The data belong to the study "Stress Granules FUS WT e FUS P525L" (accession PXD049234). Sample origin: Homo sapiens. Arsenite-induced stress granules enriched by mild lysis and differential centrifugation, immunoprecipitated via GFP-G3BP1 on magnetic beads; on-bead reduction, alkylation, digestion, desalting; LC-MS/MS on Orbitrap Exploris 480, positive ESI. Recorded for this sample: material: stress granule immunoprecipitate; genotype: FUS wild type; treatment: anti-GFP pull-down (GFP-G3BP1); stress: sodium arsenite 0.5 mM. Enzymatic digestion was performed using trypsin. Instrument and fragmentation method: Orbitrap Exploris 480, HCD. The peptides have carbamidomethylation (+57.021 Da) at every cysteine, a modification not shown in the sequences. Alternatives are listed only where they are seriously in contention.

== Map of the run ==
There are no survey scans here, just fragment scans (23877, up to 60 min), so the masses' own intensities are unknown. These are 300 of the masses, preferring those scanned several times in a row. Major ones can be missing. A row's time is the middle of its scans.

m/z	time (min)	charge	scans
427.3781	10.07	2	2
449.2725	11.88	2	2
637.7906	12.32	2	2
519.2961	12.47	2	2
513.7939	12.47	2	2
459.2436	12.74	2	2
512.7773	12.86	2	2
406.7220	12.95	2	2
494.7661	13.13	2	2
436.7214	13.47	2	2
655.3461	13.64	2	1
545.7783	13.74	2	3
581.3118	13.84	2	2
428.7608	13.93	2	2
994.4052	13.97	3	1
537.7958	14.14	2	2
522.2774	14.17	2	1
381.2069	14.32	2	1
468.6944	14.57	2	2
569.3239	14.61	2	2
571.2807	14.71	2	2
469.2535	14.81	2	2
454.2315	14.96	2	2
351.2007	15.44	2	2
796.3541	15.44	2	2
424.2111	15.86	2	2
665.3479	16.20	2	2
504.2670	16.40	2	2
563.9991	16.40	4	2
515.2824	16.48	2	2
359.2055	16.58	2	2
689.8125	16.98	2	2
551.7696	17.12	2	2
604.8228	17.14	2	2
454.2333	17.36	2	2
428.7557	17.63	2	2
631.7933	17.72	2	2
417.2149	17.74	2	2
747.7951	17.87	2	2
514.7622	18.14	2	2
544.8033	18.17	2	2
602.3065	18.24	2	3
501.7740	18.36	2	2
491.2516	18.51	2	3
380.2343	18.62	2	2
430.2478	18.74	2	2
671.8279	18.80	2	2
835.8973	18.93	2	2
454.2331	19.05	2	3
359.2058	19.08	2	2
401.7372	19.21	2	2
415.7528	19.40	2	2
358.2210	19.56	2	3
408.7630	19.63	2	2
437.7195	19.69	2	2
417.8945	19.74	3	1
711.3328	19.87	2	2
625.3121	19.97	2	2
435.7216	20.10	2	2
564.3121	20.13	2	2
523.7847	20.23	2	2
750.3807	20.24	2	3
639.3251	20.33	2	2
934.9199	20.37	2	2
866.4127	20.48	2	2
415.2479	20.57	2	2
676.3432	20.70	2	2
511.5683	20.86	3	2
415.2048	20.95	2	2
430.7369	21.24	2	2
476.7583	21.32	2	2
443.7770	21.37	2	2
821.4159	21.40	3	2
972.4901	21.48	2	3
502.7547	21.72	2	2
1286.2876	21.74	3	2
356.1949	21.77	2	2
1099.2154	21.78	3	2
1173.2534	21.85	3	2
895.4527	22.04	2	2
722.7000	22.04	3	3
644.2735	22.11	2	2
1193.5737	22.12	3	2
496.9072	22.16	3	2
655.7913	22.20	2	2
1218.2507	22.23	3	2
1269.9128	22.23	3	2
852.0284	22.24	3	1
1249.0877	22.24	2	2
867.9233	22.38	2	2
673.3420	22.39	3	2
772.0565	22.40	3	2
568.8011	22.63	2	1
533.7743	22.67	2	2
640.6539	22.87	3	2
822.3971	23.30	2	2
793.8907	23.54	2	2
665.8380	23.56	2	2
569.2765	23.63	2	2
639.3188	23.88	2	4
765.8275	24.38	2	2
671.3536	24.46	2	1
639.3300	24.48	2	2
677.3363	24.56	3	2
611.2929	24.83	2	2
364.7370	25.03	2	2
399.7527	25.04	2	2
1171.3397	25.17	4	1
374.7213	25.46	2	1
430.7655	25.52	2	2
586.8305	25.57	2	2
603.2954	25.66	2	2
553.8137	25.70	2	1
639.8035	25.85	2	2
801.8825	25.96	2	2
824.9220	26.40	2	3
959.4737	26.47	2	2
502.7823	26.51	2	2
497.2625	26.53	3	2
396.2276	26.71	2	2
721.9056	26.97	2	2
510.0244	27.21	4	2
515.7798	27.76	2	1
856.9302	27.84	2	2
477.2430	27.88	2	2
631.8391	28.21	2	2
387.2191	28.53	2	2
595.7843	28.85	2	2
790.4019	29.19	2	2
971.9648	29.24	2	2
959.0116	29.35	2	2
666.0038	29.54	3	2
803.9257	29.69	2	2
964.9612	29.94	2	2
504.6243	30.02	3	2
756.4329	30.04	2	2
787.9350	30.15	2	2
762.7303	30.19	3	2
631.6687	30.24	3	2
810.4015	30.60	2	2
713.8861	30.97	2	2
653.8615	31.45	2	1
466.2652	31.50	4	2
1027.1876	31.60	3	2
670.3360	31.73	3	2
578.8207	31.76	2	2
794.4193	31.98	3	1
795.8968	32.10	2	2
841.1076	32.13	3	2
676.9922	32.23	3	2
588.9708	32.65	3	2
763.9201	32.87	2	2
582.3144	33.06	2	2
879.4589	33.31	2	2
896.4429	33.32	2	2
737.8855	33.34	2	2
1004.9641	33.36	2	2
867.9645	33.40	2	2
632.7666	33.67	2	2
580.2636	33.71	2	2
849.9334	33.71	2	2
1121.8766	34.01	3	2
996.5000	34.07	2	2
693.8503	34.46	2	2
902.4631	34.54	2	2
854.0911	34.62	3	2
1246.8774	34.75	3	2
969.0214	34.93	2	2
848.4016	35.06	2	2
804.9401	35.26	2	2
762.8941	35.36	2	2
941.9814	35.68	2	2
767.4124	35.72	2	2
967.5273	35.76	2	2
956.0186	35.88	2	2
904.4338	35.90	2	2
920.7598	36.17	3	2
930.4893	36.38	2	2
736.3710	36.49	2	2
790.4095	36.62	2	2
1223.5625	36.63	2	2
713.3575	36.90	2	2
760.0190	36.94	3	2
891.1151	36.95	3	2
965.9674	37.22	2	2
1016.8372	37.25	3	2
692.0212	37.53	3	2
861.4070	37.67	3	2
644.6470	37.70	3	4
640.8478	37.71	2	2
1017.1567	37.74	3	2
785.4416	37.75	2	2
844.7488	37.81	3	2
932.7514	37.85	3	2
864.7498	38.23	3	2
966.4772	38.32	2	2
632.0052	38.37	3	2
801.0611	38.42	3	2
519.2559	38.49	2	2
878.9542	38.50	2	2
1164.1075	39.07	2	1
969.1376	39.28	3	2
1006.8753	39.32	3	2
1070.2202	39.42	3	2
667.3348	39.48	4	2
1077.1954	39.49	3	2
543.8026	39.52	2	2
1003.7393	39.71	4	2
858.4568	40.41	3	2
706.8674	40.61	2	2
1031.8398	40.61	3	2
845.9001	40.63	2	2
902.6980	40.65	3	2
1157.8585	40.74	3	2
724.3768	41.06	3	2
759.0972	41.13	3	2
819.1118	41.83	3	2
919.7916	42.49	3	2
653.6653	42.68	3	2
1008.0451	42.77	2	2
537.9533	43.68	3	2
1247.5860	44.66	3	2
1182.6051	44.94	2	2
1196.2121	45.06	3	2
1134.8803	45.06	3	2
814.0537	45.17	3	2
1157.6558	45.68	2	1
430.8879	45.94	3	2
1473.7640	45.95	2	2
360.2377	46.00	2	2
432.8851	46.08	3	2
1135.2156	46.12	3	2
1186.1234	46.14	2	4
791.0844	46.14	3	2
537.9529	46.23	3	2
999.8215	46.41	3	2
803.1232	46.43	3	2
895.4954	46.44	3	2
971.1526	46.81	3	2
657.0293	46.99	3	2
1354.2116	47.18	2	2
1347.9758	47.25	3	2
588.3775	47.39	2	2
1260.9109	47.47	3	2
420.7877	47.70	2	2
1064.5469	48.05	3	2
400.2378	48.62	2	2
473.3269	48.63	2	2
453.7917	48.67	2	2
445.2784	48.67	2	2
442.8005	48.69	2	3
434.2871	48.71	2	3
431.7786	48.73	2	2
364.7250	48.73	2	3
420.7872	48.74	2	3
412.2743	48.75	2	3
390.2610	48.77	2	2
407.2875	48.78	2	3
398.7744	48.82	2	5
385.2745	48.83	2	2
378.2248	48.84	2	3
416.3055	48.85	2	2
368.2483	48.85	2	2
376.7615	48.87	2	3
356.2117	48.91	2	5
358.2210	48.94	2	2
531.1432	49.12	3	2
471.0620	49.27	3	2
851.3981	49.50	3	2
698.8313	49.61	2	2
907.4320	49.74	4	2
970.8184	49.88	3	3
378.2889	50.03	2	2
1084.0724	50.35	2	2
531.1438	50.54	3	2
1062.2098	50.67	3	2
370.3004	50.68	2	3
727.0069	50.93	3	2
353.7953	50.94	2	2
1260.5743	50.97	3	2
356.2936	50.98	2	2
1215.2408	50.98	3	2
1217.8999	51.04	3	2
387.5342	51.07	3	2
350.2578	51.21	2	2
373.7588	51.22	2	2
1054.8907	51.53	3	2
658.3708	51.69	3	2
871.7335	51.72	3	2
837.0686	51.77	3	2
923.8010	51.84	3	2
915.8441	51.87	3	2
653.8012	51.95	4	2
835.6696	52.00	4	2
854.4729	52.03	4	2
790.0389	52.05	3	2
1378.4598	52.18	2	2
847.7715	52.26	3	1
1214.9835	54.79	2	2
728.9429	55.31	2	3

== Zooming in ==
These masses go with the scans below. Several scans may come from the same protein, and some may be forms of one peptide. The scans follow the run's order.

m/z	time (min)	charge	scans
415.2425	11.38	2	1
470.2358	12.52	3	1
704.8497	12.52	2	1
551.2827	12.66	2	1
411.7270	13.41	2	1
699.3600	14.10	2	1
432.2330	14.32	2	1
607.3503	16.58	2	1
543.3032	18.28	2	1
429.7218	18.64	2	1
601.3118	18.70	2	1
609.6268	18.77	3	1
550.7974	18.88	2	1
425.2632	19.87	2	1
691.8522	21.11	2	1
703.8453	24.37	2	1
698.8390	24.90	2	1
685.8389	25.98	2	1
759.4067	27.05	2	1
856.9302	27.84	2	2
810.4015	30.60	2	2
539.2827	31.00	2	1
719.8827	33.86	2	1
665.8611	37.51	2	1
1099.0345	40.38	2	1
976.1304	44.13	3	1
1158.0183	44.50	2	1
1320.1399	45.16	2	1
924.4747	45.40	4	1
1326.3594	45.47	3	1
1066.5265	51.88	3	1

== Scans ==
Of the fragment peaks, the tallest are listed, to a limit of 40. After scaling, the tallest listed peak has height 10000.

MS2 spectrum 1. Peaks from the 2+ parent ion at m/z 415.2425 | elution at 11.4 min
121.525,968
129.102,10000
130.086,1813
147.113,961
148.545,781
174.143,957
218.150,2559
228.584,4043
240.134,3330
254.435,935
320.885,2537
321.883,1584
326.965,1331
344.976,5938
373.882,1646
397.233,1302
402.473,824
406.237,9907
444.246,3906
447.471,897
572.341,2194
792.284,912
Possible identities:
* EKKPEAK | 85%
Labelled peaks:
- y1-H2O, 129.102
- prec-H2O 2+, 406.237
- y4, 444.246
- b2-H2O, 240.134
- y2, 218.150
- y5, 572.341
- y1-NH3, 130.086
- y1, 147.113

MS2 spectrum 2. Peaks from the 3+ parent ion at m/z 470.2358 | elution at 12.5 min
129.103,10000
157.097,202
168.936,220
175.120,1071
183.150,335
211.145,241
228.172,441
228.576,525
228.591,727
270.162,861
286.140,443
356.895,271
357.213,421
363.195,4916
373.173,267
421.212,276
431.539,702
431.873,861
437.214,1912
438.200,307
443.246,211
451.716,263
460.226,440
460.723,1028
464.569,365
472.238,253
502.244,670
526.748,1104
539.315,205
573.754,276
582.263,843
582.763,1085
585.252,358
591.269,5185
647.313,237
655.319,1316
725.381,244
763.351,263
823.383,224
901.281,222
Possible identities:
* VKEDPDGEHARR | 99%
Source protein: Heterogeneous nuclear ribonucleoprotein M (HNRNPM, P52272)
Labelled peaks:
- y10 2+, 591.269
- y6 2+, 363.195
- y11 3+, 437.214
- y11 2+, 655.319
- y9 2+, 526.748
- y10-H2O 2+ isotope, 582.763
- y1, 175.120
- y8-NH3 2+, 460.723
- y4 2+, 270.162
- y10-H2O 2+, 582.263
- b2, 228.172
- y8-H2O 2+, 460.226
- b3, 357.213
- int. KED, 373.173
- b4, 472.238
- y6, 725.381
- b2-NH3, 211.145
- y7-NH3, 823.383
- y4, 539.315

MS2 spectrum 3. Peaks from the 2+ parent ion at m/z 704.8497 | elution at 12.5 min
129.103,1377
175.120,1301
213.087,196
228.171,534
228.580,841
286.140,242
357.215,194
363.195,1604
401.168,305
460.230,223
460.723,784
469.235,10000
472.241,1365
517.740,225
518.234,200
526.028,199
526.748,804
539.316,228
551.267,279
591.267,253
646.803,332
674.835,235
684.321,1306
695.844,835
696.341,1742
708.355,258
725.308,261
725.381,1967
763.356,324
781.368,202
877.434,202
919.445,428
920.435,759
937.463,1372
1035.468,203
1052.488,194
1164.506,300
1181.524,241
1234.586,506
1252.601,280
The same neutral mass as scan 2, in a different charge state and at about the same time. Shared peaks include scan 2's b3, b4, y1, y4, y6, y6 2+, y9 2+ and y10 2+.
Possible identities:
* VKEDPDGEHARR | 99%
Source protein: Heterogeneous nuclear ribonucleoprotein M (HNRNPM, P52272)
Labelled peaks:
- y8 2+, 469.235
- y6, 725.381
- prec-NH3 2+, 696.341
- y6 2+, 363.195
- y8, 937.463
- b4, 472.241
- b6, 684.321
- y1, 175.120
- prec-H2O 2+, 695.844
- y9 2+, 526.748
- y8-NH3 2+, 460.723
- y8-NH3, 920.435
- b2, 228.171
- b11, 1234.586
- y8-H2O, 919.445
- y11-NH3 2+, 646.803
- y10-NH3, 1164.506
- y6-NH3, 708.355
- y10 2+, 591.267
- y10, 1181.524
- y4, 539.316
- y9-H2O 2+, 517.740
- y8-H2O 2+, 460.230
- y9-NH3, 1035.468
- y9-NH3 2+, 518.234
- int. DP, 213.087
- y9, 1052.488
- b3, 357.215

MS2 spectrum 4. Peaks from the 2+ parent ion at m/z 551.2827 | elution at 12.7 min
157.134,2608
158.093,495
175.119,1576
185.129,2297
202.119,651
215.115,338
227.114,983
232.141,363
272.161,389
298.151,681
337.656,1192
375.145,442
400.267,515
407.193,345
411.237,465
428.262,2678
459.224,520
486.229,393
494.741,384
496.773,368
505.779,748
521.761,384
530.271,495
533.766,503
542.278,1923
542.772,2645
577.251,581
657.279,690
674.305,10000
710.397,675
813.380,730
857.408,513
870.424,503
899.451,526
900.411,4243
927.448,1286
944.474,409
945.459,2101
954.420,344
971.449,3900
Possible identities:
* IASRPGQCGR | 99%
Source protein: Small ribosomal subunit protein eS8 (RPS8, P62241)
Labelled peaks:
- y6, 674.305
- y8-NH3, 900.411
- y9-NH3, 971.449
- b4, 428.262
- prec-NH3 2+, 542.772
- a2, 157.134
- b2, 185.129
- prec-H2O 2+, 542.278
- y1, 175.119
- b9, 927.448
- y6 2+, 337.656
- y7-NH3, 813.380
- y6-NH3, 657.279
- b7, 710.397
- y5, 577.251
- a9, 899.451
- y8 2+, 459.224
- a4, 400.267
- b8, 870.424
- y1-NH3, 158.093
- b4-NH3, 411.237
- y3-NH3, 375.145
- y9-NH3 2+, 486.229
- b3, 272.161
- y9 2+, 494.741
- y2, 232.141
- y7-NH3 2+, 407.193
- y2-NH3, 215.115

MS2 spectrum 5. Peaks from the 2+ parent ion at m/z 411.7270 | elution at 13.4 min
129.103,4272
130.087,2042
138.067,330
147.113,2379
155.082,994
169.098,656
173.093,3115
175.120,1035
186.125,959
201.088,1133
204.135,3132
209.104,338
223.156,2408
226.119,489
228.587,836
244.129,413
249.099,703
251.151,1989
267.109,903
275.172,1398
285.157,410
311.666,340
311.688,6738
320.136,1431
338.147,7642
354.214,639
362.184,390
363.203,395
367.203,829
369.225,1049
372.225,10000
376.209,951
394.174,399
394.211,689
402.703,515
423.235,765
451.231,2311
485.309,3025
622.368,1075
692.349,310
Possible identities:
* AEHIPAGK | 99%
Source protein: PDZ and LIM domain protein 5 (PDLIM5, Q96HC4)
Labelled peaks:
- y4, 372.225
- b3, 338.147
- y6 2+, 311.688
- y1-H2O, 129.103
- y2, 204.135
- a2, 173.093
- y5, 485.309
- int. HI-CO, 223.156
- y1, 147.113
- b4, 451.231
- y1-NH3, 130.087
- int. HI, 251.151
- b3-H2O, 320.136
- y3, 275.172
- b2, 201.088
- y6, 622.368
- y2-H2O, 186.125
- y7 2+, 376.209
- int. EH, 267.109
- y7-H2O 2+, 367.203
- a4, 423.235
- int. EH-H2O, 249.099
- int. PA, 169.098
- y4-H2O, 354.214
- b4 2+, 226.119

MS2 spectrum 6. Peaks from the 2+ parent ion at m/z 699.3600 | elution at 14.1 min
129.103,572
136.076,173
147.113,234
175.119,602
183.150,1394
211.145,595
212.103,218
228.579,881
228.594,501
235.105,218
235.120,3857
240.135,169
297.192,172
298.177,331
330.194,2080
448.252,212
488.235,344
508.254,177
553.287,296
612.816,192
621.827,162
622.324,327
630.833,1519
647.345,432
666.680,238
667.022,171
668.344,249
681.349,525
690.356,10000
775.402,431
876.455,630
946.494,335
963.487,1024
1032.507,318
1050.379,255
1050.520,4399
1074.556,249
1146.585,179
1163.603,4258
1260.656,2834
Possible identities:
* HPLSSTQAQTATR | 99%
Source protein: Interleukin-1 receptor-associated kinase 1-binding protein 1 (IRAK1BP1, Q5VVH5)
Labelled peaks:
- prec-H2O 2+, 690.356
- y10, 1050.520
- y11, 1163.603
- b2, 235.120
- y12, 1260.656
- b3-H2O, 330.194
- y12 2+, 630.833
- int. PL-CO, 183.150
- y9, 963.487
- y8, 876.455
- y1, 175.119
- int. PL, 211.145
- y6, 647.345
- y7, 775.402
- int. PLS, 298.177
- y12-NH3 2+, 622.324
- y10-H2O, 1032.507
- y4, 448.252
- y11-NH3, 1146.585
- y12-H2O 2+, 621.827

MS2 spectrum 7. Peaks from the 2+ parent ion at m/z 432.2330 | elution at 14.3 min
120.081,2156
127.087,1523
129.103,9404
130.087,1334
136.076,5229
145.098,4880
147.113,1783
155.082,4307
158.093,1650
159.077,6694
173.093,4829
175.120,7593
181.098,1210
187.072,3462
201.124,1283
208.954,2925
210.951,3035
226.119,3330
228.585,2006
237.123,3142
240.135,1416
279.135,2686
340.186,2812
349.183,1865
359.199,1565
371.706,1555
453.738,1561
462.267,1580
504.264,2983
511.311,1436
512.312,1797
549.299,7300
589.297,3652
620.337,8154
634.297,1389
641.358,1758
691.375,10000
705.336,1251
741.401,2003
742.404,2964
Possible identities:
* ATAASLSSR | 99%
Source protein: Centrosome-associated protein 350 (CEP350, Q5VT06)
Labelled peaks:
- y7, 691.375
- y6, 620.337
- y1, 175.120
- y5, 549.299
- int. AS, 159.077
- a2, 145.098
- b2, 173.093
- b2-H2O, 155.082
- b3-H2O, 226.119
- y3, 349.183
- y1-NH3, 158.093
- y4, 462.267
- int. SL, 201.124

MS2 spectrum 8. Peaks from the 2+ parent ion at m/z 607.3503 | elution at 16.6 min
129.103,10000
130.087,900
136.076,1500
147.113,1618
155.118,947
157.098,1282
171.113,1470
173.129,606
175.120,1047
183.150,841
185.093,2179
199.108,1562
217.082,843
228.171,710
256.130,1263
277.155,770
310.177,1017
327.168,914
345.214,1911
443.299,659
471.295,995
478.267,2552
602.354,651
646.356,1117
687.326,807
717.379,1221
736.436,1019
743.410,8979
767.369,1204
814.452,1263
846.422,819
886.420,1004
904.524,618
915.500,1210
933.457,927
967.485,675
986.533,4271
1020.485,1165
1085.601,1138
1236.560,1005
Possible identities:
* KVATAPPAPAYK | 99%
Source protein: Centrosome-associated protein 350 (CEP350, Q5VT06)
Labelled peaks:
- y1-H2O, 129.103
- y7, 743.410
- y10, 986.533
- y4, 478.267
- y1, 147.113
- immonium Y, 136.076
- int. VA, 171.113
- y8, 814.452
- y9, 915.500
- y11, 1085.601
- y6, 646.356
- b8, 736.436
- y2, 310.177
- b5, 471.295
- y1-NH3, 130.087
- b2, 228.171
- a5, 443.299
- b10, 904.524

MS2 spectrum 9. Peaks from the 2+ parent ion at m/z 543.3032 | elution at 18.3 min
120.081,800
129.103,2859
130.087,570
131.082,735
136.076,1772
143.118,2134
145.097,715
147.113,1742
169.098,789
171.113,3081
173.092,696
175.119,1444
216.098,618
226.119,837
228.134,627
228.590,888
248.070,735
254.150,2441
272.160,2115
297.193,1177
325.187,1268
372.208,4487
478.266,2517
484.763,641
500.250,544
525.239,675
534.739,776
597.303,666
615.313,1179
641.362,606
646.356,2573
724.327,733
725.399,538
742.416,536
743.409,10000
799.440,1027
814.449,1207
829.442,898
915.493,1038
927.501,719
Compared with scan 8, this peptide measures about 128.09 Da lighter. Shared peaks include scan 8's y1, y4, y6, y7, y8 and y9.
Possible identities:
* VATAPPAPAYK | 99%
Source protein: Centrosome-associated protein 350 (CEP350, Q5VT06)
Labelled peaks:
- y7, 743.409
- y7 2+, 372.208
- b2, 171.113
- y1-H2O, 129.103
- y6, 646.356
- y4, 478.266
- b3-H2O, 254.150
- a2, 143.118
- b3, 272.160
- immonium Y, 136.076
- y1, 147.113
- b4-H2O, 325.187
- y8, 814.449
- y9, 915.493
- int. AP, 169.098
- int. AT-CO, 145.097
- int. AT, 173.092
- int. PPAPAY, 597.303
- y10-H2O 2+, 484.763
- y1-NH3, 130.087
- int. PAPAY, 500.250

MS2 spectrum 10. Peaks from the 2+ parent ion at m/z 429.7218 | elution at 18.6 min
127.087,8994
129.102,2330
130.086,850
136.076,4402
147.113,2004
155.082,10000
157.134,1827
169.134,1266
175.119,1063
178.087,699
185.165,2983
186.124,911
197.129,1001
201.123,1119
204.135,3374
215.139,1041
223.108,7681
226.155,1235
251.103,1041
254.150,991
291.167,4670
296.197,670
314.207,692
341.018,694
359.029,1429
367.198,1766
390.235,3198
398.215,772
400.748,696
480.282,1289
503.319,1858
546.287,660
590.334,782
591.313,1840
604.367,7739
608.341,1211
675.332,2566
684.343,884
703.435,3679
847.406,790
Possible identities:
* SYQLYGK | 99%
Source protein: Centrosome-associated protein 350 (CEP350, Q5VT06)
Labelled peaks:
- a2, 223.108
- immonium Y, 136.076
- y2, 204.135
- y1-H2O, 129.102
- y1, 147.113
- y5-NH3, 591.313
- y3, 367.198
- y4, 480.282
- y5, 608.341
- b2, 251.103
- y2-H2O, 186.124
- y1-NH3, 130.086
Likely also present: GPVTIVSGK, charge 2, m/z 429.26; its peaks: b2 155.082, b3 254.150, y3 291.167, y4 390.235, y5 503.319, y6 604.367, y7 703.435

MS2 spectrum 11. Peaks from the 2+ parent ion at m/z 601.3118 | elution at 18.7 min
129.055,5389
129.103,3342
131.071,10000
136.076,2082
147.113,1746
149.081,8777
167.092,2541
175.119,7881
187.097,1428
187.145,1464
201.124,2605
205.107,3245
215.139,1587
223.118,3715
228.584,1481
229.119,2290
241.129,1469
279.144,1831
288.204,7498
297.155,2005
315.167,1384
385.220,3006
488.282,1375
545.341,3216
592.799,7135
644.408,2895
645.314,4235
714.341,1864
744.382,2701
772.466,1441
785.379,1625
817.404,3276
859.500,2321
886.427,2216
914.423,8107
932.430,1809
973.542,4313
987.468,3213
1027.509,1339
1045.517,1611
Possible identities:
* RLDAEEAEIR | 99%
Source protein: Centrosome-associated protein 350 (CEP350, Q5VT06)
Labelled peaks:
- b8, 914.423
- y1, 175.119
- y2, 288.204
- prec-NH3 2+, 592.799
- y7, 817.404
- b3, 385.220
- a8, 886.427
- b6, 714.341
- y8, 932.430
- b7, 785.379
- y9, 1045.517
- y4, 488.282
- b9, 1027.509

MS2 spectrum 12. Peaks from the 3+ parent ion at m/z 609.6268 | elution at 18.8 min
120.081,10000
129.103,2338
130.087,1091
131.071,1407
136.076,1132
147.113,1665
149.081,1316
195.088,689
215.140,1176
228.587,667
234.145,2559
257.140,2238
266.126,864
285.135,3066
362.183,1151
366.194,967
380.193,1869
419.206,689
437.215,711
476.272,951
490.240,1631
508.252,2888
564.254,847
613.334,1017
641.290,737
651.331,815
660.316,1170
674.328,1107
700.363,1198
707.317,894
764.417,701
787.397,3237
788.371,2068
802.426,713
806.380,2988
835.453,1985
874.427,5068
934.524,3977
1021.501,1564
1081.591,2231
Possible identities:
* EIHGAPSNFSSSHLESK | 99%
Source protein: Centrosome-associated protein 350 (CEP350, Q5VT06)
Labelled peaks:
- immonium F, 120.081
- y8, 874.427
- y7, 787.397
- b8, 806.380
- b5, 508.252
- y2, 234.145
- y1-H2O, 129.103
- b8-H2O, 788.371
- b3, 380.193
- y1, 147.113
- b5-H2O, 490.240
- y9, 1021.501
- y6, 700.363
- a2, 215.140
- y12 2+, 660.316
- b3-H2O, 362.183
- b7-H2O, 674.328
- y1-NH3, 130.087
- y5, 613.334
- y4, 476.272
- int. HGA, 266.126
- b11 2+, 564.254
- b4, 437.215
- int. HG, 195.088
- b4-H2O, 419.206

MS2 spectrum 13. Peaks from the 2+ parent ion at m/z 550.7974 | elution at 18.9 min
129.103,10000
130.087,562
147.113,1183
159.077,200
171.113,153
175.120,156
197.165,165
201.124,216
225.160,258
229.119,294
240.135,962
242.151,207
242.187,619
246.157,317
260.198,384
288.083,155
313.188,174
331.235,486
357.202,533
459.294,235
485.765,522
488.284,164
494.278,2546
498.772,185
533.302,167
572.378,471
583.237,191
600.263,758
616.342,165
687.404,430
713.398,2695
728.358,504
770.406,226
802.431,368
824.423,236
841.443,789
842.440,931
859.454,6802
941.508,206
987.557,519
Possible identities:
* GTVEPQLEAR isolated at M+1 | 90%
Labelled peaks:
- y6, 713.398
- b3-H2O, 240.135
- y7, 842.440
- y6 2+, 357.202
- y2, 246.157
- y7-H2O, 824.423
- y8, 941.508
- b2, 159.077
- y5, 616.342
- y4, 488.284
- y1, 175.120

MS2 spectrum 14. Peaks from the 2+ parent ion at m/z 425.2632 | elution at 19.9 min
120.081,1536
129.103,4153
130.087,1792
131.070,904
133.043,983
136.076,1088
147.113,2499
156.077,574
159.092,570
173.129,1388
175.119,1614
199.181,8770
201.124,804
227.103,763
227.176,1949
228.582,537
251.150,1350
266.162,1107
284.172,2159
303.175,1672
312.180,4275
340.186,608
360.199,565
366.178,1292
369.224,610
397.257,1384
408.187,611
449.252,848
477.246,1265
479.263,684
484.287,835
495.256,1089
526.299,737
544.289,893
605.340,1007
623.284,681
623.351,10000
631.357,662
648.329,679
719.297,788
Possible identities:
* LLPELHK | 99%
Source protein: Long-chain fatty acid transport protein 4 (SLC27A4, Q6P1M0)
Labelled peaks:
- y5, 623.351
- a2, 199.181
- y5 2+, 312.180
- y1-H2O, 129.103
- y1, 147.113
- y2, 284.172
- b2, 227.176
- y1-NH3, 130.087
- y5-H2O 2+, 303.175
- y3, 397.257
- int. LH, 251.150
- int. PELH, 477.246
- y2-H2O, 266.162
- y5-H2O, 605.340
- int. PE, 227.103
- y4, 526.299
- int. LPE, 340.186

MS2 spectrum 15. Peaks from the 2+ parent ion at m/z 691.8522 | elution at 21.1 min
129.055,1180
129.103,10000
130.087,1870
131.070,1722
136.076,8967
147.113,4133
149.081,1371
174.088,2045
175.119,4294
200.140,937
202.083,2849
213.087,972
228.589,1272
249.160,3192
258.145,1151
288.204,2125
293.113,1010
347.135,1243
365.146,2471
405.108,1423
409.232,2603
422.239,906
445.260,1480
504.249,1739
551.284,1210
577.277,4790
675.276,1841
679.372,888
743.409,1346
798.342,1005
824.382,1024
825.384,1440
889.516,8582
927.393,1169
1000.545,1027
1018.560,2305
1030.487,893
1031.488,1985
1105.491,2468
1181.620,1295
Possible identities:
* NSYEPIKEFQK | 99%
Source protein: Centrosome-associated protein 350 (CEP350, Q5VT06)
Labelled peaks:
- y1-H2O, 129.103
- immonium Y, 136.076
- y7, 889.516
- y1, 147.113
- b2, 202.083
- b3, 365.146
- y8, 1018.560
- a2, 174.088
- y1-NH3, 130.087
- y7 2+, 445.260
- int. PIKEFQ, 743.409
- y9, 1181.620
- b3-H2O, 347.135
- y4, 551.284
- y2-NH3, 258.145
- y8-H2O, 1000.545
- int. YE, 293.113
- y3, 422.239
- y5, 679.372

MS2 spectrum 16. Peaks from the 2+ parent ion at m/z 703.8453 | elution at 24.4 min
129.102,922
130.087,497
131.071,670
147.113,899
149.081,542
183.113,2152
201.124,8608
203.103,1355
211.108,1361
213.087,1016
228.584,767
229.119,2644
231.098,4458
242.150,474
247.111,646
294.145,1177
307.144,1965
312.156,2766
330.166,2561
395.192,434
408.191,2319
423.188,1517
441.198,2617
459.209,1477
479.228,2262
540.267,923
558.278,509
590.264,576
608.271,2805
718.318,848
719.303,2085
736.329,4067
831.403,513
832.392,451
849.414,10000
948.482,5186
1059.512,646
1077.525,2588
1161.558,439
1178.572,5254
Possible identities:
* EVTEVLQEATCK | 99%
Source protein: Centrosome-associated protein 350 (CEP350, Q5VT06)
Labelled peaks:
- y7, 849.414
- a2, 201.124
- y10, 1178.572
- y8, 948.482
- int. TE, 231.098
- y6, 736.329
- y5, 608.271
- b3-H2O, 312.156
- b2, 229.119
- b4-H2O, 441.198
- y9, 1077.525
- b3, 330.166
- y3, 408.191
- y4, 479.228
- y6-NH3, 719.303
- y2, 307.144
- b4, 459.209
- b2-H2O, 211.108
- int. TE-CO, 203.103
- int. TE-H2O, 213.087
- b5-H2O, 540.267
- y1-H2O, 129.102
- y1, 147.113
- y6-H2O, 718.318
- y9-H2O, 1059.512
- y5-H2O, 590.264
- y7-H2O, 831.403
- b5, 558.278
- y1-NH3, 130.087
- int. LQ, 242.150
- y7-NH3, 832.392

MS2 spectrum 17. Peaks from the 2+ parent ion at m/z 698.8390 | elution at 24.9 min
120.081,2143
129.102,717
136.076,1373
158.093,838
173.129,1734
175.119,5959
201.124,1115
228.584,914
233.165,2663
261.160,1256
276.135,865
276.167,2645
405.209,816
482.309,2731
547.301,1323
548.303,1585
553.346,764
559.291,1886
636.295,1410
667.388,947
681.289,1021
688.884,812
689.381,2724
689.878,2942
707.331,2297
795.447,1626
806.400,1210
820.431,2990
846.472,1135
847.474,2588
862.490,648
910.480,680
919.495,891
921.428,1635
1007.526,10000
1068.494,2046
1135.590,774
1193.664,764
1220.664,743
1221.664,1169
Possible identities:
* SLQFDVAGTSSER | 99%
Source protein: Centrosome-associated protein 350 (CEP350, Q5VT06)
Labelled peaks:
- y1, 175.119
- y7, 707.331
- immonium F, 120.081
- y10, 1068.494
- a2, 173.129
- y9, 921.428
- y6, 636.295
- y8, 806.400
- b2, 201.124
- y1-NH3, 158.093

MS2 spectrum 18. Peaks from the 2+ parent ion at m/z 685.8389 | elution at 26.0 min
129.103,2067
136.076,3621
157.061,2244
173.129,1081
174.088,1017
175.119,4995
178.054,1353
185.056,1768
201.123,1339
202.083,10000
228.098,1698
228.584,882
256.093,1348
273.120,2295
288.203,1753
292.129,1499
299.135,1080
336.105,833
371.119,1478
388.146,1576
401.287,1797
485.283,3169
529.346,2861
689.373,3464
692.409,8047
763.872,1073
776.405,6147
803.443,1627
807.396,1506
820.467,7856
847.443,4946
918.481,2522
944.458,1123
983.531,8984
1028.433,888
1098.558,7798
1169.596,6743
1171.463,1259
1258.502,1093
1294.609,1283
Possible identities:
* SNADYQYQLLR | 99%
Source protein: CCR4-NOT transcription complex subunit 7 (CNOT7, Q9UIV1)
Labelled peaks:
- b2, 202.083
- y7, 983.531
- y5, 692.409
- y6, 820.467
- y8, 1098.558
- y9, 1169.596
- y1, 175.119
- immonium Y, 136.076
- y4, 529.346
- b3, 273.120
- y3, 401.287
- b2-NH3, 185.056
- y2, 288.203
- y6-NH3, 803.443
- b4, 388.146
- int. YQ, 292.129
- b4-NH3, 371.119
- b3-NH3, 256.093
- a2, 174.088

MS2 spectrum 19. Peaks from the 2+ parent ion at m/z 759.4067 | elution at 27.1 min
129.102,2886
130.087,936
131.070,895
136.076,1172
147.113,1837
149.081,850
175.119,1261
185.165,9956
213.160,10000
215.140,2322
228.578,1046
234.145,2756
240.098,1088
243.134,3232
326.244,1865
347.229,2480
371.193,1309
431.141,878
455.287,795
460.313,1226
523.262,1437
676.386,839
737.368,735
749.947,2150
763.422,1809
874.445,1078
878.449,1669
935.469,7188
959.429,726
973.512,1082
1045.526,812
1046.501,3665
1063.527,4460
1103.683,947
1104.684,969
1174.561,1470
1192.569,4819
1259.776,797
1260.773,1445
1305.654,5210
Possible identities:
* LVLEQGDSSEILSK | 99%
Source protein: Centrosome-associated protein 350 (CEP350, Q5VT06)
Labelled peaks:
- b2, 213.160
- a2, 185.165
- y9, 935.469
- y12, 1305.654
- y11, 1192.569
- y10, 1063.527
- y10-NH3, 1046.501
- int. LE, 243.134
- y1-H2O, 129.102
- y2, 234.145
- y3, 347.229
- int. LE-CO, 215.140
- b3, 326.244
- y1, 147.113
- y7, 763.422
- y8, 878.449
- y11-H2O, 1174.561
- y10-H2O 2+, 523.262
- int. LEQ, 371.193
- y4, 460.313
- y1-NH3, 130.087
- y6, 676.386
- y10-H2O, 1045.526
- b4, 455.287

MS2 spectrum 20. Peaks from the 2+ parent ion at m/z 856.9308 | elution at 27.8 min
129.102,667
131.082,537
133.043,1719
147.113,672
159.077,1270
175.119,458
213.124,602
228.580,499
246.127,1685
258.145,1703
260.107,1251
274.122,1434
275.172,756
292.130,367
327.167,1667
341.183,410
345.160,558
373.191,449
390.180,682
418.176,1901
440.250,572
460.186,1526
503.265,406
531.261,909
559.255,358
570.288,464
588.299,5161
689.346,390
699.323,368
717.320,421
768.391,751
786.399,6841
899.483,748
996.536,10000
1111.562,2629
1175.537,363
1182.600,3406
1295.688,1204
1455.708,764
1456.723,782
Possible identities:
* SAVCIADPLPTPSQEK | 99%
Source protein: Ribonucleases P/MRP protein subunit POP1 (POP1, Q99575)
Labelled peaks:
- y9, 996.536
- y7, 786.399
- y5, 588.299
- y11, 1182.600
- y10, 1111.562
- b4, 418.176
- immonium C(cam), 133.043
- b3, 258.145
- int. CI-CO, 246.127
- int. CIAD, 460.186
- int. CI, 274.122
- b2, 159.077
- int. VC, 260.107
- y12, 1295.688
- b5, 531.261
- y13 isotope, 1456.723
- y13, 1455.708
- y7-H2O, 768.391
- y8, 899.483
- a4, 390.180
- y1, 147.113
- y1-H2O, 129.102
- int. CIA, 345.160
- a2, 131.082
- y5-H2O, 570.288
- int. VCI, 373.191
- b7, 717.320
- a5, 503.265
- y6, 689.346

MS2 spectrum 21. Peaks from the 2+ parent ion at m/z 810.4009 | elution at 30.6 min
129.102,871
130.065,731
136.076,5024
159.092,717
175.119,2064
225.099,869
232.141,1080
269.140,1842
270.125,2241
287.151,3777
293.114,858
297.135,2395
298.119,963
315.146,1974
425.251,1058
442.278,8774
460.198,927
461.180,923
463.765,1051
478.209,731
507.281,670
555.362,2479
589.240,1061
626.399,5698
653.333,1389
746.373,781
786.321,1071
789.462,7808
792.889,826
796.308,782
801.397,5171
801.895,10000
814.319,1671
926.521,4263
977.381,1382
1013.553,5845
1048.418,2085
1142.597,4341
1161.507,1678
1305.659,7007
Possible identities:
* QWYESHYALPLGR | 99%
Source protein: Small ribosomal subunit protein eS8 (RPS8, P62241)
Labelled peaks:
- prec-NH3 2+, 801.895
- y4, 442.278
- y7, 789.462
- y11, 1305.659
- y9, 1013.553
- y6, 626.399
- prec-H2O 2+, 801.397
- immonium Y, 136.076
- y10, 1142.597
- y8, 926.521
- a2, 287.151
- y5, 555.362
- b2-H2O, 297.135
- b8-NH3, 1048.418
- y1, 175.119
- b2, 315.146
- b9-NH3, 1161.507
- b6-NH3, 814.319
- y11 2+, 653.333
- b7-NH3, 977.381
- y2, 232.141
- b4-H2O, 589.240
- y4-NH3, 425.251
- y8 2+, 463.765
- b2-NH3, 298.119
- b3-H2O, 460.198
- b3-NH3, 461.180
- int. SH, 225.099
- int. YE, 293.114
- y12 2+, 746.373
- b3, 478.209
- immonium W, 159.092
- y9 2+, 507.281

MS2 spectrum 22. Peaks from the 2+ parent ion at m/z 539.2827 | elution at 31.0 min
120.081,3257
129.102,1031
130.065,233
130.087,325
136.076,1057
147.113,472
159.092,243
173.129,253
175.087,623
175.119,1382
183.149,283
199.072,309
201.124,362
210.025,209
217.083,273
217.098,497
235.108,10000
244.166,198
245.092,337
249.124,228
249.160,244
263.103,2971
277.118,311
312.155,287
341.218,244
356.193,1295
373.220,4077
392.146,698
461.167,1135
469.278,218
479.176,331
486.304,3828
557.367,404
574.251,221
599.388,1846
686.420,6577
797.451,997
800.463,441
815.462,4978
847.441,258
Possible identities:
* DFESILPTR | 99%
Source protein: Centrosome-associated protein 350 (CEP350, Q5VT06)
Labelled peaks:
- a2, 235.108
- y6, 686.420
- y7, 815.462
- y3, 373.220
- y4, 486.304
- immonium F, 120.081
- b2, 263.103
- y5, 599.388
- y1, 175.119
- y3-NH3, 356.193
- b4-H2O, 461.167
- y7-H2O, 797.451
- b3, 392.146
- int. SI, 201.124
- b2-H2O, 245.092
- b4, 479.176
- int. FE, 277.118
- int. ES-H2O, 199.072
- int. ES, 217.083
- int. SI-CO, 173.129
- int. FE-CO, 249.124
- b5-H2O, 574.251
- y4-NH3, 469.278

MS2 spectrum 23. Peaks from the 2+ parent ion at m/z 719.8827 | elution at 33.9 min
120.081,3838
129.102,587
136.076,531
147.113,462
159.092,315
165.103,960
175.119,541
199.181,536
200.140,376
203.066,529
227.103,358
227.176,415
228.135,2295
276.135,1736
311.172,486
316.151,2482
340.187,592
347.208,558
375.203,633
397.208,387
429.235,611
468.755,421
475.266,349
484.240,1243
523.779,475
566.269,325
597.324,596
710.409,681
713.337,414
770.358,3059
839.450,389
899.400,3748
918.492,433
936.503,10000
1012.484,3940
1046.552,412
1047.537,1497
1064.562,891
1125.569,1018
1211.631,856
Possible identities:
* GGIFQPELLSSYK | 99%
Source protein: Unhealthy ribosome biogenesis protein 2 homolog (URB2, Q14146)
Labelled peaks:
- y8, 936.503
- immonium F, 120.081
- b3, 228.135
- int. FQ, 276.135
- y9-NH3, 1047.537
- y4, 484.240
- y9, 1064.562
- y10, 1211.631
- y6, 710.409
- b4, 375.203
- y5, 597.324
- int. PEL, 340.187
- y1-H2O, 129.102
- a4, 347.208
- int. LL-CO, 199.181
- immonium Y, 136.076
- y9-H2O 2+, 523.779
- y1, 147.113
- y8-H2O, 918.492
- y8 2+, 468.755
- int. LL, 227.176
- y9-H2O, 1046.552
- y7, 839.450
- y3, 397.208
- a3, 200.140
- int. PE, 227.103
Likely also present: SDLLLEGFNNYR, charge 2, m/z 720.86; its peaks: y1 175.119, b2 203.066, b3 316.151, b4 429.235, y4 566.269, y5 713.337, y6 770.358, y7 899.400, y8 1012.484, y9 1125.569

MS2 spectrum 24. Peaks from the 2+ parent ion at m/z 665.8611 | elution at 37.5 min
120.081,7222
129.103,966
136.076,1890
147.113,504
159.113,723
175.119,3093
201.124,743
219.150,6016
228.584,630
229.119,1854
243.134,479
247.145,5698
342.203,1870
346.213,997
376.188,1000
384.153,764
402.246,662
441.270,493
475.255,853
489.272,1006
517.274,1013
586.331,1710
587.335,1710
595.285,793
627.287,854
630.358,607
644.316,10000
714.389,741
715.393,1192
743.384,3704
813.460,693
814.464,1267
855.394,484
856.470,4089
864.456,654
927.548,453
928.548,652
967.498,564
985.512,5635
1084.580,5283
Possible identities:
* VFVELVPWADR | 99%
Source protein: Interleukin-1 receptor-associated kinase 1-binding protein 1 (IRAK1BP1, Q5VVH5)
Labelled peaks:
- y5, 644.316
- immonium F, 120.081
- a2, 219.150
- b2, 247.145
- y8, 985.512
- y9, 1084.580
- y7, 856.470
- y6, 743.384
- y1, 175.119
- int. VEL, 342.203
- int. VE, 229.119
- int. FVEL, 489.272
- int. FVE, 376.188
- b3, 346.213
- y5-NH3, 627.287
- b4, 475.255
- int. VE-CO, 201.124
- y8-H2O, 967.498
- int. VELV, 441.270
- int. EL, 243.134

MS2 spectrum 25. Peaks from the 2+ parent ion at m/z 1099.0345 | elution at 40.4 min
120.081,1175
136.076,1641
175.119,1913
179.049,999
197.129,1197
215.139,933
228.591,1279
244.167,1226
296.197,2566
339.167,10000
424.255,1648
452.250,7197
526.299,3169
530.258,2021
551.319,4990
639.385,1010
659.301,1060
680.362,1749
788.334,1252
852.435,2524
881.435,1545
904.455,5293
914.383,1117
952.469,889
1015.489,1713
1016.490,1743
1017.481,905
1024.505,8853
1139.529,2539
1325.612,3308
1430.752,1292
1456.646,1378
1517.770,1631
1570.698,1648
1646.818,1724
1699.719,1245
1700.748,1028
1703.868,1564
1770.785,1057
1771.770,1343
Possible identities:
* LTVIAENMWDPFSTTQTSR | 99%
Source protein: PAX3- and PAX7-binding protein 1 (PAXBP1, Q9Y5B6)
Labelled peaks:
- y9, 1024.505
- y11, 1325.612
- b3-H2O, 296.197
- y10, 1139.529
- y1, 175.119
- y13, 1570.698
- y12, 1456.646
- y14, 1699.719
- b2-H2O, 197.129
- immonium F, 120.081
- y15, 1770.785
- b2, 215.139

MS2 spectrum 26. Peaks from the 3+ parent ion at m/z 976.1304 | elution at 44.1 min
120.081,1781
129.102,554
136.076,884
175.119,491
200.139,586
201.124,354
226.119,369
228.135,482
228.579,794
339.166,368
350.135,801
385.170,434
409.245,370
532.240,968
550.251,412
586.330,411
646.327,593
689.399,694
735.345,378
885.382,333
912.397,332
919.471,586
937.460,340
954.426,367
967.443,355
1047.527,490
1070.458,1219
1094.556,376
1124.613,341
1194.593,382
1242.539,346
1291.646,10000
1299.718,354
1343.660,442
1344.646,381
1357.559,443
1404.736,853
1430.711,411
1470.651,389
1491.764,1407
Possible identities:
* QVVIDGETCLLDILDTAGQEEYSAMR | 90%
Source protein: GTPase HRas (HRAS, P01112) (or a close relative)
Labelled peaks:
- y9, 1070.458
- immonium Y, 136.076
- a2, 200.139
- y1, 175.119
- b2, 228.135
- y12, 1357.559
- b12, 1343.660
- y13, 1470.651
- y11, 1242.539
- y7, 885.382

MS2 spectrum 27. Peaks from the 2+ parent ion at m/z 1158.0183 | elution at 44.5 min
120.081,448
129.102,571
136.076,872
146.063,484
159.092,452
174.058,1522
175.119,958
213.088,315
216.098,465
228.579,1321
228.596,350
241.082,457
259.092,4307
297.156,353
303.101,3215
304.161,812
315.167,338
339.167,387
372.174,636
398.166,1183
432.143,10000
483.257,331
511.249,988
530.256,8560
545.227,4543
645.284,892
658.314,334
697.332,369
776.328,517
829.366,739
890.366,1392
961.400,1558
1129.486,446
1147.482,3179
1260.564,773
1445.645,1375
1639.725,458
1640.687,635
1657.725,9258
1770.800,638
Possible identities:
* (ac)-MEELLPDGQIWANMDPEER | 99%
Source protein: Centriolar and ciliogenesis-associated protein HYLS1 (HYLS1, Q96M11)
Labelled peaks:
- b3, 432.143
- y14, 1657.725
- y4, 530.256
- b4, 545.227
- int. EE, 259.092
- b2, 303.101
- y9, 1147.482
- y8, 961.400
- b1, 174.058
- y7, 890.366
- y12, 1445.645
- int. PDGQ, 398.166
- int. PDGQI, 511.249
- y1, 175.119
- y5, 645.284
- y2, 304.161
- y10, 1260.564
- y14 2+, 829.366
- y15, 1770.800
- int. EEL, 372.174
- y14-NH3, 1640.687
- y6, 776.328
- a1, 146.063
- y14-H2O, 1639.725
- int. EE-H2O, 241.082
- immonium W, 159.092
- int. PDGQIW, 697.332
- b5, 658.314
- int. PD, 213.088

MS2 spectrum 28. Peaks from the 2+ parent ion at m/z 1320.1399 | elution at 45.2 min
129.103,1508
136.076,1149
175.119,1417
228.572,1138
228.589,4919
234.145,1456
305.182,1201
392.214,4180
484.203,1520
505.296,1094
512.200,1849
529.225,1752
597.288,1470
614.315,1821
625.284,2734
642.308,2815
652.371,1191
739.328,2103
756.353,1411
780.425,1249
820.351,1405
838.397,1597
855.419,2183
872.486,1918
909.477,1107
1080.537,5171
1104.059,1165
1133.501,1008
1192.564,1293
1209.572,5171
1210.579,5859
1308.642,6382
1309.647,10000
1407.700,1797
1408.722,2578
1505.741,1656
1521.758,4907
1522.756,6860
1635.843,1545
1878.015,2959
Possible identities: unknown

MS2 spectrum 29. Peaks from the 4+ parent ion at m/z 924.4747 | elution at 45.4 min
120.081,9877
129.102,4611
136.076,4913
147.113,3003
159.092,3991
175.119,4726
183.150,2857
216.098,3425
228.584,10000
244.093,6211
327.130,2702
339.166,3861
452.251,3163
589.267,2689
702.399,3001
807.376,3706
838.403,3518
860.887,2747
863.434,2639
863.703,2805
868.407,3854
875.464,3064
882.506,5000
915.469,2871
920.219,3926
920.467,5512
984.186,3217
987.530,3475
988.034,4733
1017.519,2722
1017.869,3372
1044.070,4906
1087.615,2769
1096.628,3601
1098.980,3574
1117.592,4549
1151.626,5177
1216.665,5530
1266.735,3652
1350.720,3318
Possible identities:
* NETLDATHLAEFHQIEGVVADHGLTLGHLMGVLR isolated at M+1 | 85%
Source protein: Phenylalanine--tRNA ligase alpha subunit (FARSA, Q9Y285)
Labelled peaks:
- immonium F, 120.081
- b2, 244.093
- y8, 882.506
- y20 2+, 1044.070
- y19 2+ isotope, 988.034
- y1, 175.119
- y12, 1266.735
- y10, 1096.628
- y19 2+, 987.530
- a2, 216.098
- y13 2+, 702.399
- y28 3+, 1017.519
- b3-H2O, 327.130
- b11-H2O 2+, 589.267

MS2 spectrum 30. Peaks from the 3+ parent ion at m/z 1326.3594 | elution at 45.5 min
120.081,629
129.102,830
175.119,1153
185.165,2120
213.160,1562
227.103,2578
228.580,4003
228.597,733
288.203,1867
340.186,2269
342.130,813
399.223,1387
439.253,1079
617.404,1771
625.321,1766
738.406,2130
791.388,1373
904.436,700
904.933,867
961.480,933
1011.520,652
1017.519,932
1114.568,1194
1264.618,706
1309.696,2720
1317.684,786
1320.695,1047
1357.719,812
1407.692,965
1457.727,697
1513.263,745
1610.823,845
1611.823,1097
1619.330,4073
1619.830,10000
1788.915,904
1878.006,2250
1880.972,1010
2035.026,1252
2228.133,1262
Possible identities:
* VLADPEIPVQVTQDIEPHLGALFTQMLEVGTTEDLR isolated at M+2 | 90%
Source protein: Unhealthy ribosome biogenesis protein 2 homolog (URB2, Q14146)
Labelled peaks:
- y29 2+ isotope, 1619.830
- y29 2+, 1619.330
- int. PEI, 340.186
- b7, 738.406
- a2, 185.165
- y2, 288.203
- b6, 625.321
- b2, 213.160
- b4, 399.223
- y7, 791.388
- y20, 2228.133
- y20 2+, 1114.568
- y1, 175.119
- int. EIPV, 439.253
- y25 2+, 1407.692
- y32 2+, 1788.915
- y29-NH3 2+, 1610.823
- int. DPE, 342.130
- immonium F, 120.081

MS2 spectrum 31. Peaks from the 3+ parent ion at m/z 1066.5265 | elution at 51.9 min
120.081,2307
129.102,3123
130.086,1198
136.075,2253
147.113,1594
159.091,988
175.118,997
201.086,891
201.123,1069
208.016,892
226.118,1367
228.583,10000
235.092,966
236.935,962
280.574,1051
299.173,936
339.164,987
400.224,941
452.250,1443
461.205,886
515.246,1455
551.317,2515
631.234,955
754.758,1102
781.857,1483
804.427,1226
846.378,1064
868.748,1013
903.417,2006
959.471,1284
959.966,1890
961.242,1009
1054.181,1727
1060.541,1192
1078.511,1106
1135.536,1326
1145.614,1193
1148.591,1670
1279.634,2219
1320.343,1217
Possible identities:
* KHEEEGIETQYFAELLMTSGVVLCEGVK isolated at M+1 | 90%
Source protein: CCR4-NOT transcription complex subunit 7 (CNOT7, Q9UIV1)
Labelled peaks:
- y1-H2O, 129.102
- immonium F, 120.081
- immonium Y, 136.075
- y12, 1279.634
- b16 2+ isotope, 959.966
- y11, 1148.591
- y1, 147.113
- b13 2+, 781.857
- y8 2+, 452.250
- b16 2+, 959.471
- y7, 804.427
- y1-NH3, 130.086
- b14 2+, 846.378

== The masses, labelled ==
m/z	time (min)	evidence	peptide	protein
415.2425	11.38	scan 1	EKKPEAK	-
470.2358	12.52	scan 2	VKEDPDGEHARR	HNRNPM
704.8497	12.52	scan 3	VKEDPDGEHARR	HNRNPM
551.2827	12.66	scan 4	IASRPGQCGR	RPS8
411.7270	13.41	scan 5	AEHIPAGK	PDLIM5
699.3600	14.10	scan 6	HPLSSTQAQTATR	IRAK1BP1
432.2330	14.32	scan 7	ATAASLSSR	CEP350
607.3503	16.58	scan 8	KVATAPPAPAYK	CEP350
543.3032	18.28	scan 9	VATAPPAPAYK	CEP350
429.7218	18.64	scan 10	SYQLYGK	CEP350
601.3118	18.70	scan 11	RLDAEEAEIR	CEP350
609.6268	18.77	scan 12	EIHGAPSNFSSSHLESK	CEP350
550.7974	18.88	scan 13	GTVEPQLEAR isolated at M+1	-
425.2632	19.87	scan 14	LLPELHK	SLC27A4
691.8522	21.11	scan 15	NSYEPIKEFQK	CEP350
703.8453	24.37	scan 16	EVTEVLQEATCK	CEP350
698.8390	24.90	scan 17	SLQFDVAGTSSER	CEP350
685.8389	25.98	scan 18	SNADYQYQLLR	CNOT7
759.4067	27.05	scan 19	LVLEQGDSSEILSK	CEP350
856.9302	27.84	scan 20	SAVCIADPLPTPSQEK	POP1
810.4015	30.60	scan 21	QWYESHYALPLGR	RPS8
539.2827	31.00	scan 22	DFESILPTR	CEP350
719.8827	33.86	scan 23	GGIFQPELLSSYK	URB2
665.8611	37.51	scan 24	VFVELVPWADR	IRAK1BP1
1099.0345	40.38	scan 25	LTVIAENMWDPFSTTQTSR	PAXBP1
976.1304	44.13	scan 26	QVVIDGETCLLDILDTAGQEEYSAMR	HRAS (or a close relative)
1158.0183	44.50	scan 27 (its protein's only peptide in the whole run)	(ac)-MEELLPDGQIWANMDPEER	HYLS1 (rests on one peptide)
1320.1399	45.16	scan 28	not assigned	-
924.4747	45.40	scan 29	NETLDATHLAEFHQIEGVVADHGLTLGHLMGVLR isolated at M+1	FARSA
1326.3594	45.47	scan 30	VLADPEIPVQVTQDIEPHLGALFTQMLEVGTTEDLR isolated at M+2	URB2
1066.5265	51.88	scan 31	KHEEEGIETQYFAELLMTSGVVLCEGVK isolated at M+1	CNOT7

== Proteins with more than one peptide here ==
- Scans 4 and 21: 2 peptides of Small ribosomal subunit protein eS8 (RPS8, P62241). These scans cover residues 111-123 and 175-184 of its 208 residues.
- Scans 6 and 24: 2 peptides of Interleukin-1 receptor-associated kinase 1-binding protein 1 (IRAK1BP1, Q5VVH5). These scans cover residues 11-21 and 39-51 of its 260 residues.
- Scans 7, 8, 9, 10, 11, 12, 15, 16, 17, 19 and 22: 11 peptides of Centrosome-associated protein 350 (CEP350, Q5VT06). These scans cover residues 133-149, 328-339, 774-782, 830-838, 1023-1033, 1072-1078, 1265-1277, 1422-1433, 1881-1890 and 2287-2300 of its 3117 residues.
- Scans 18 and 31: 2 peptides of CCR4-NOT transcription complex subunit 7 (CNOT7, Q9UIV1). These scans cover residues 56-66 and 125-152 of its 285 residues.
- Scans 23 and 30: 2 peptides of Unhealthy ribosome biogenesis protein 2 homolog (URB2, Q14146). These scans cover residues 243-255 and 1209-1244 of its 1524 residues.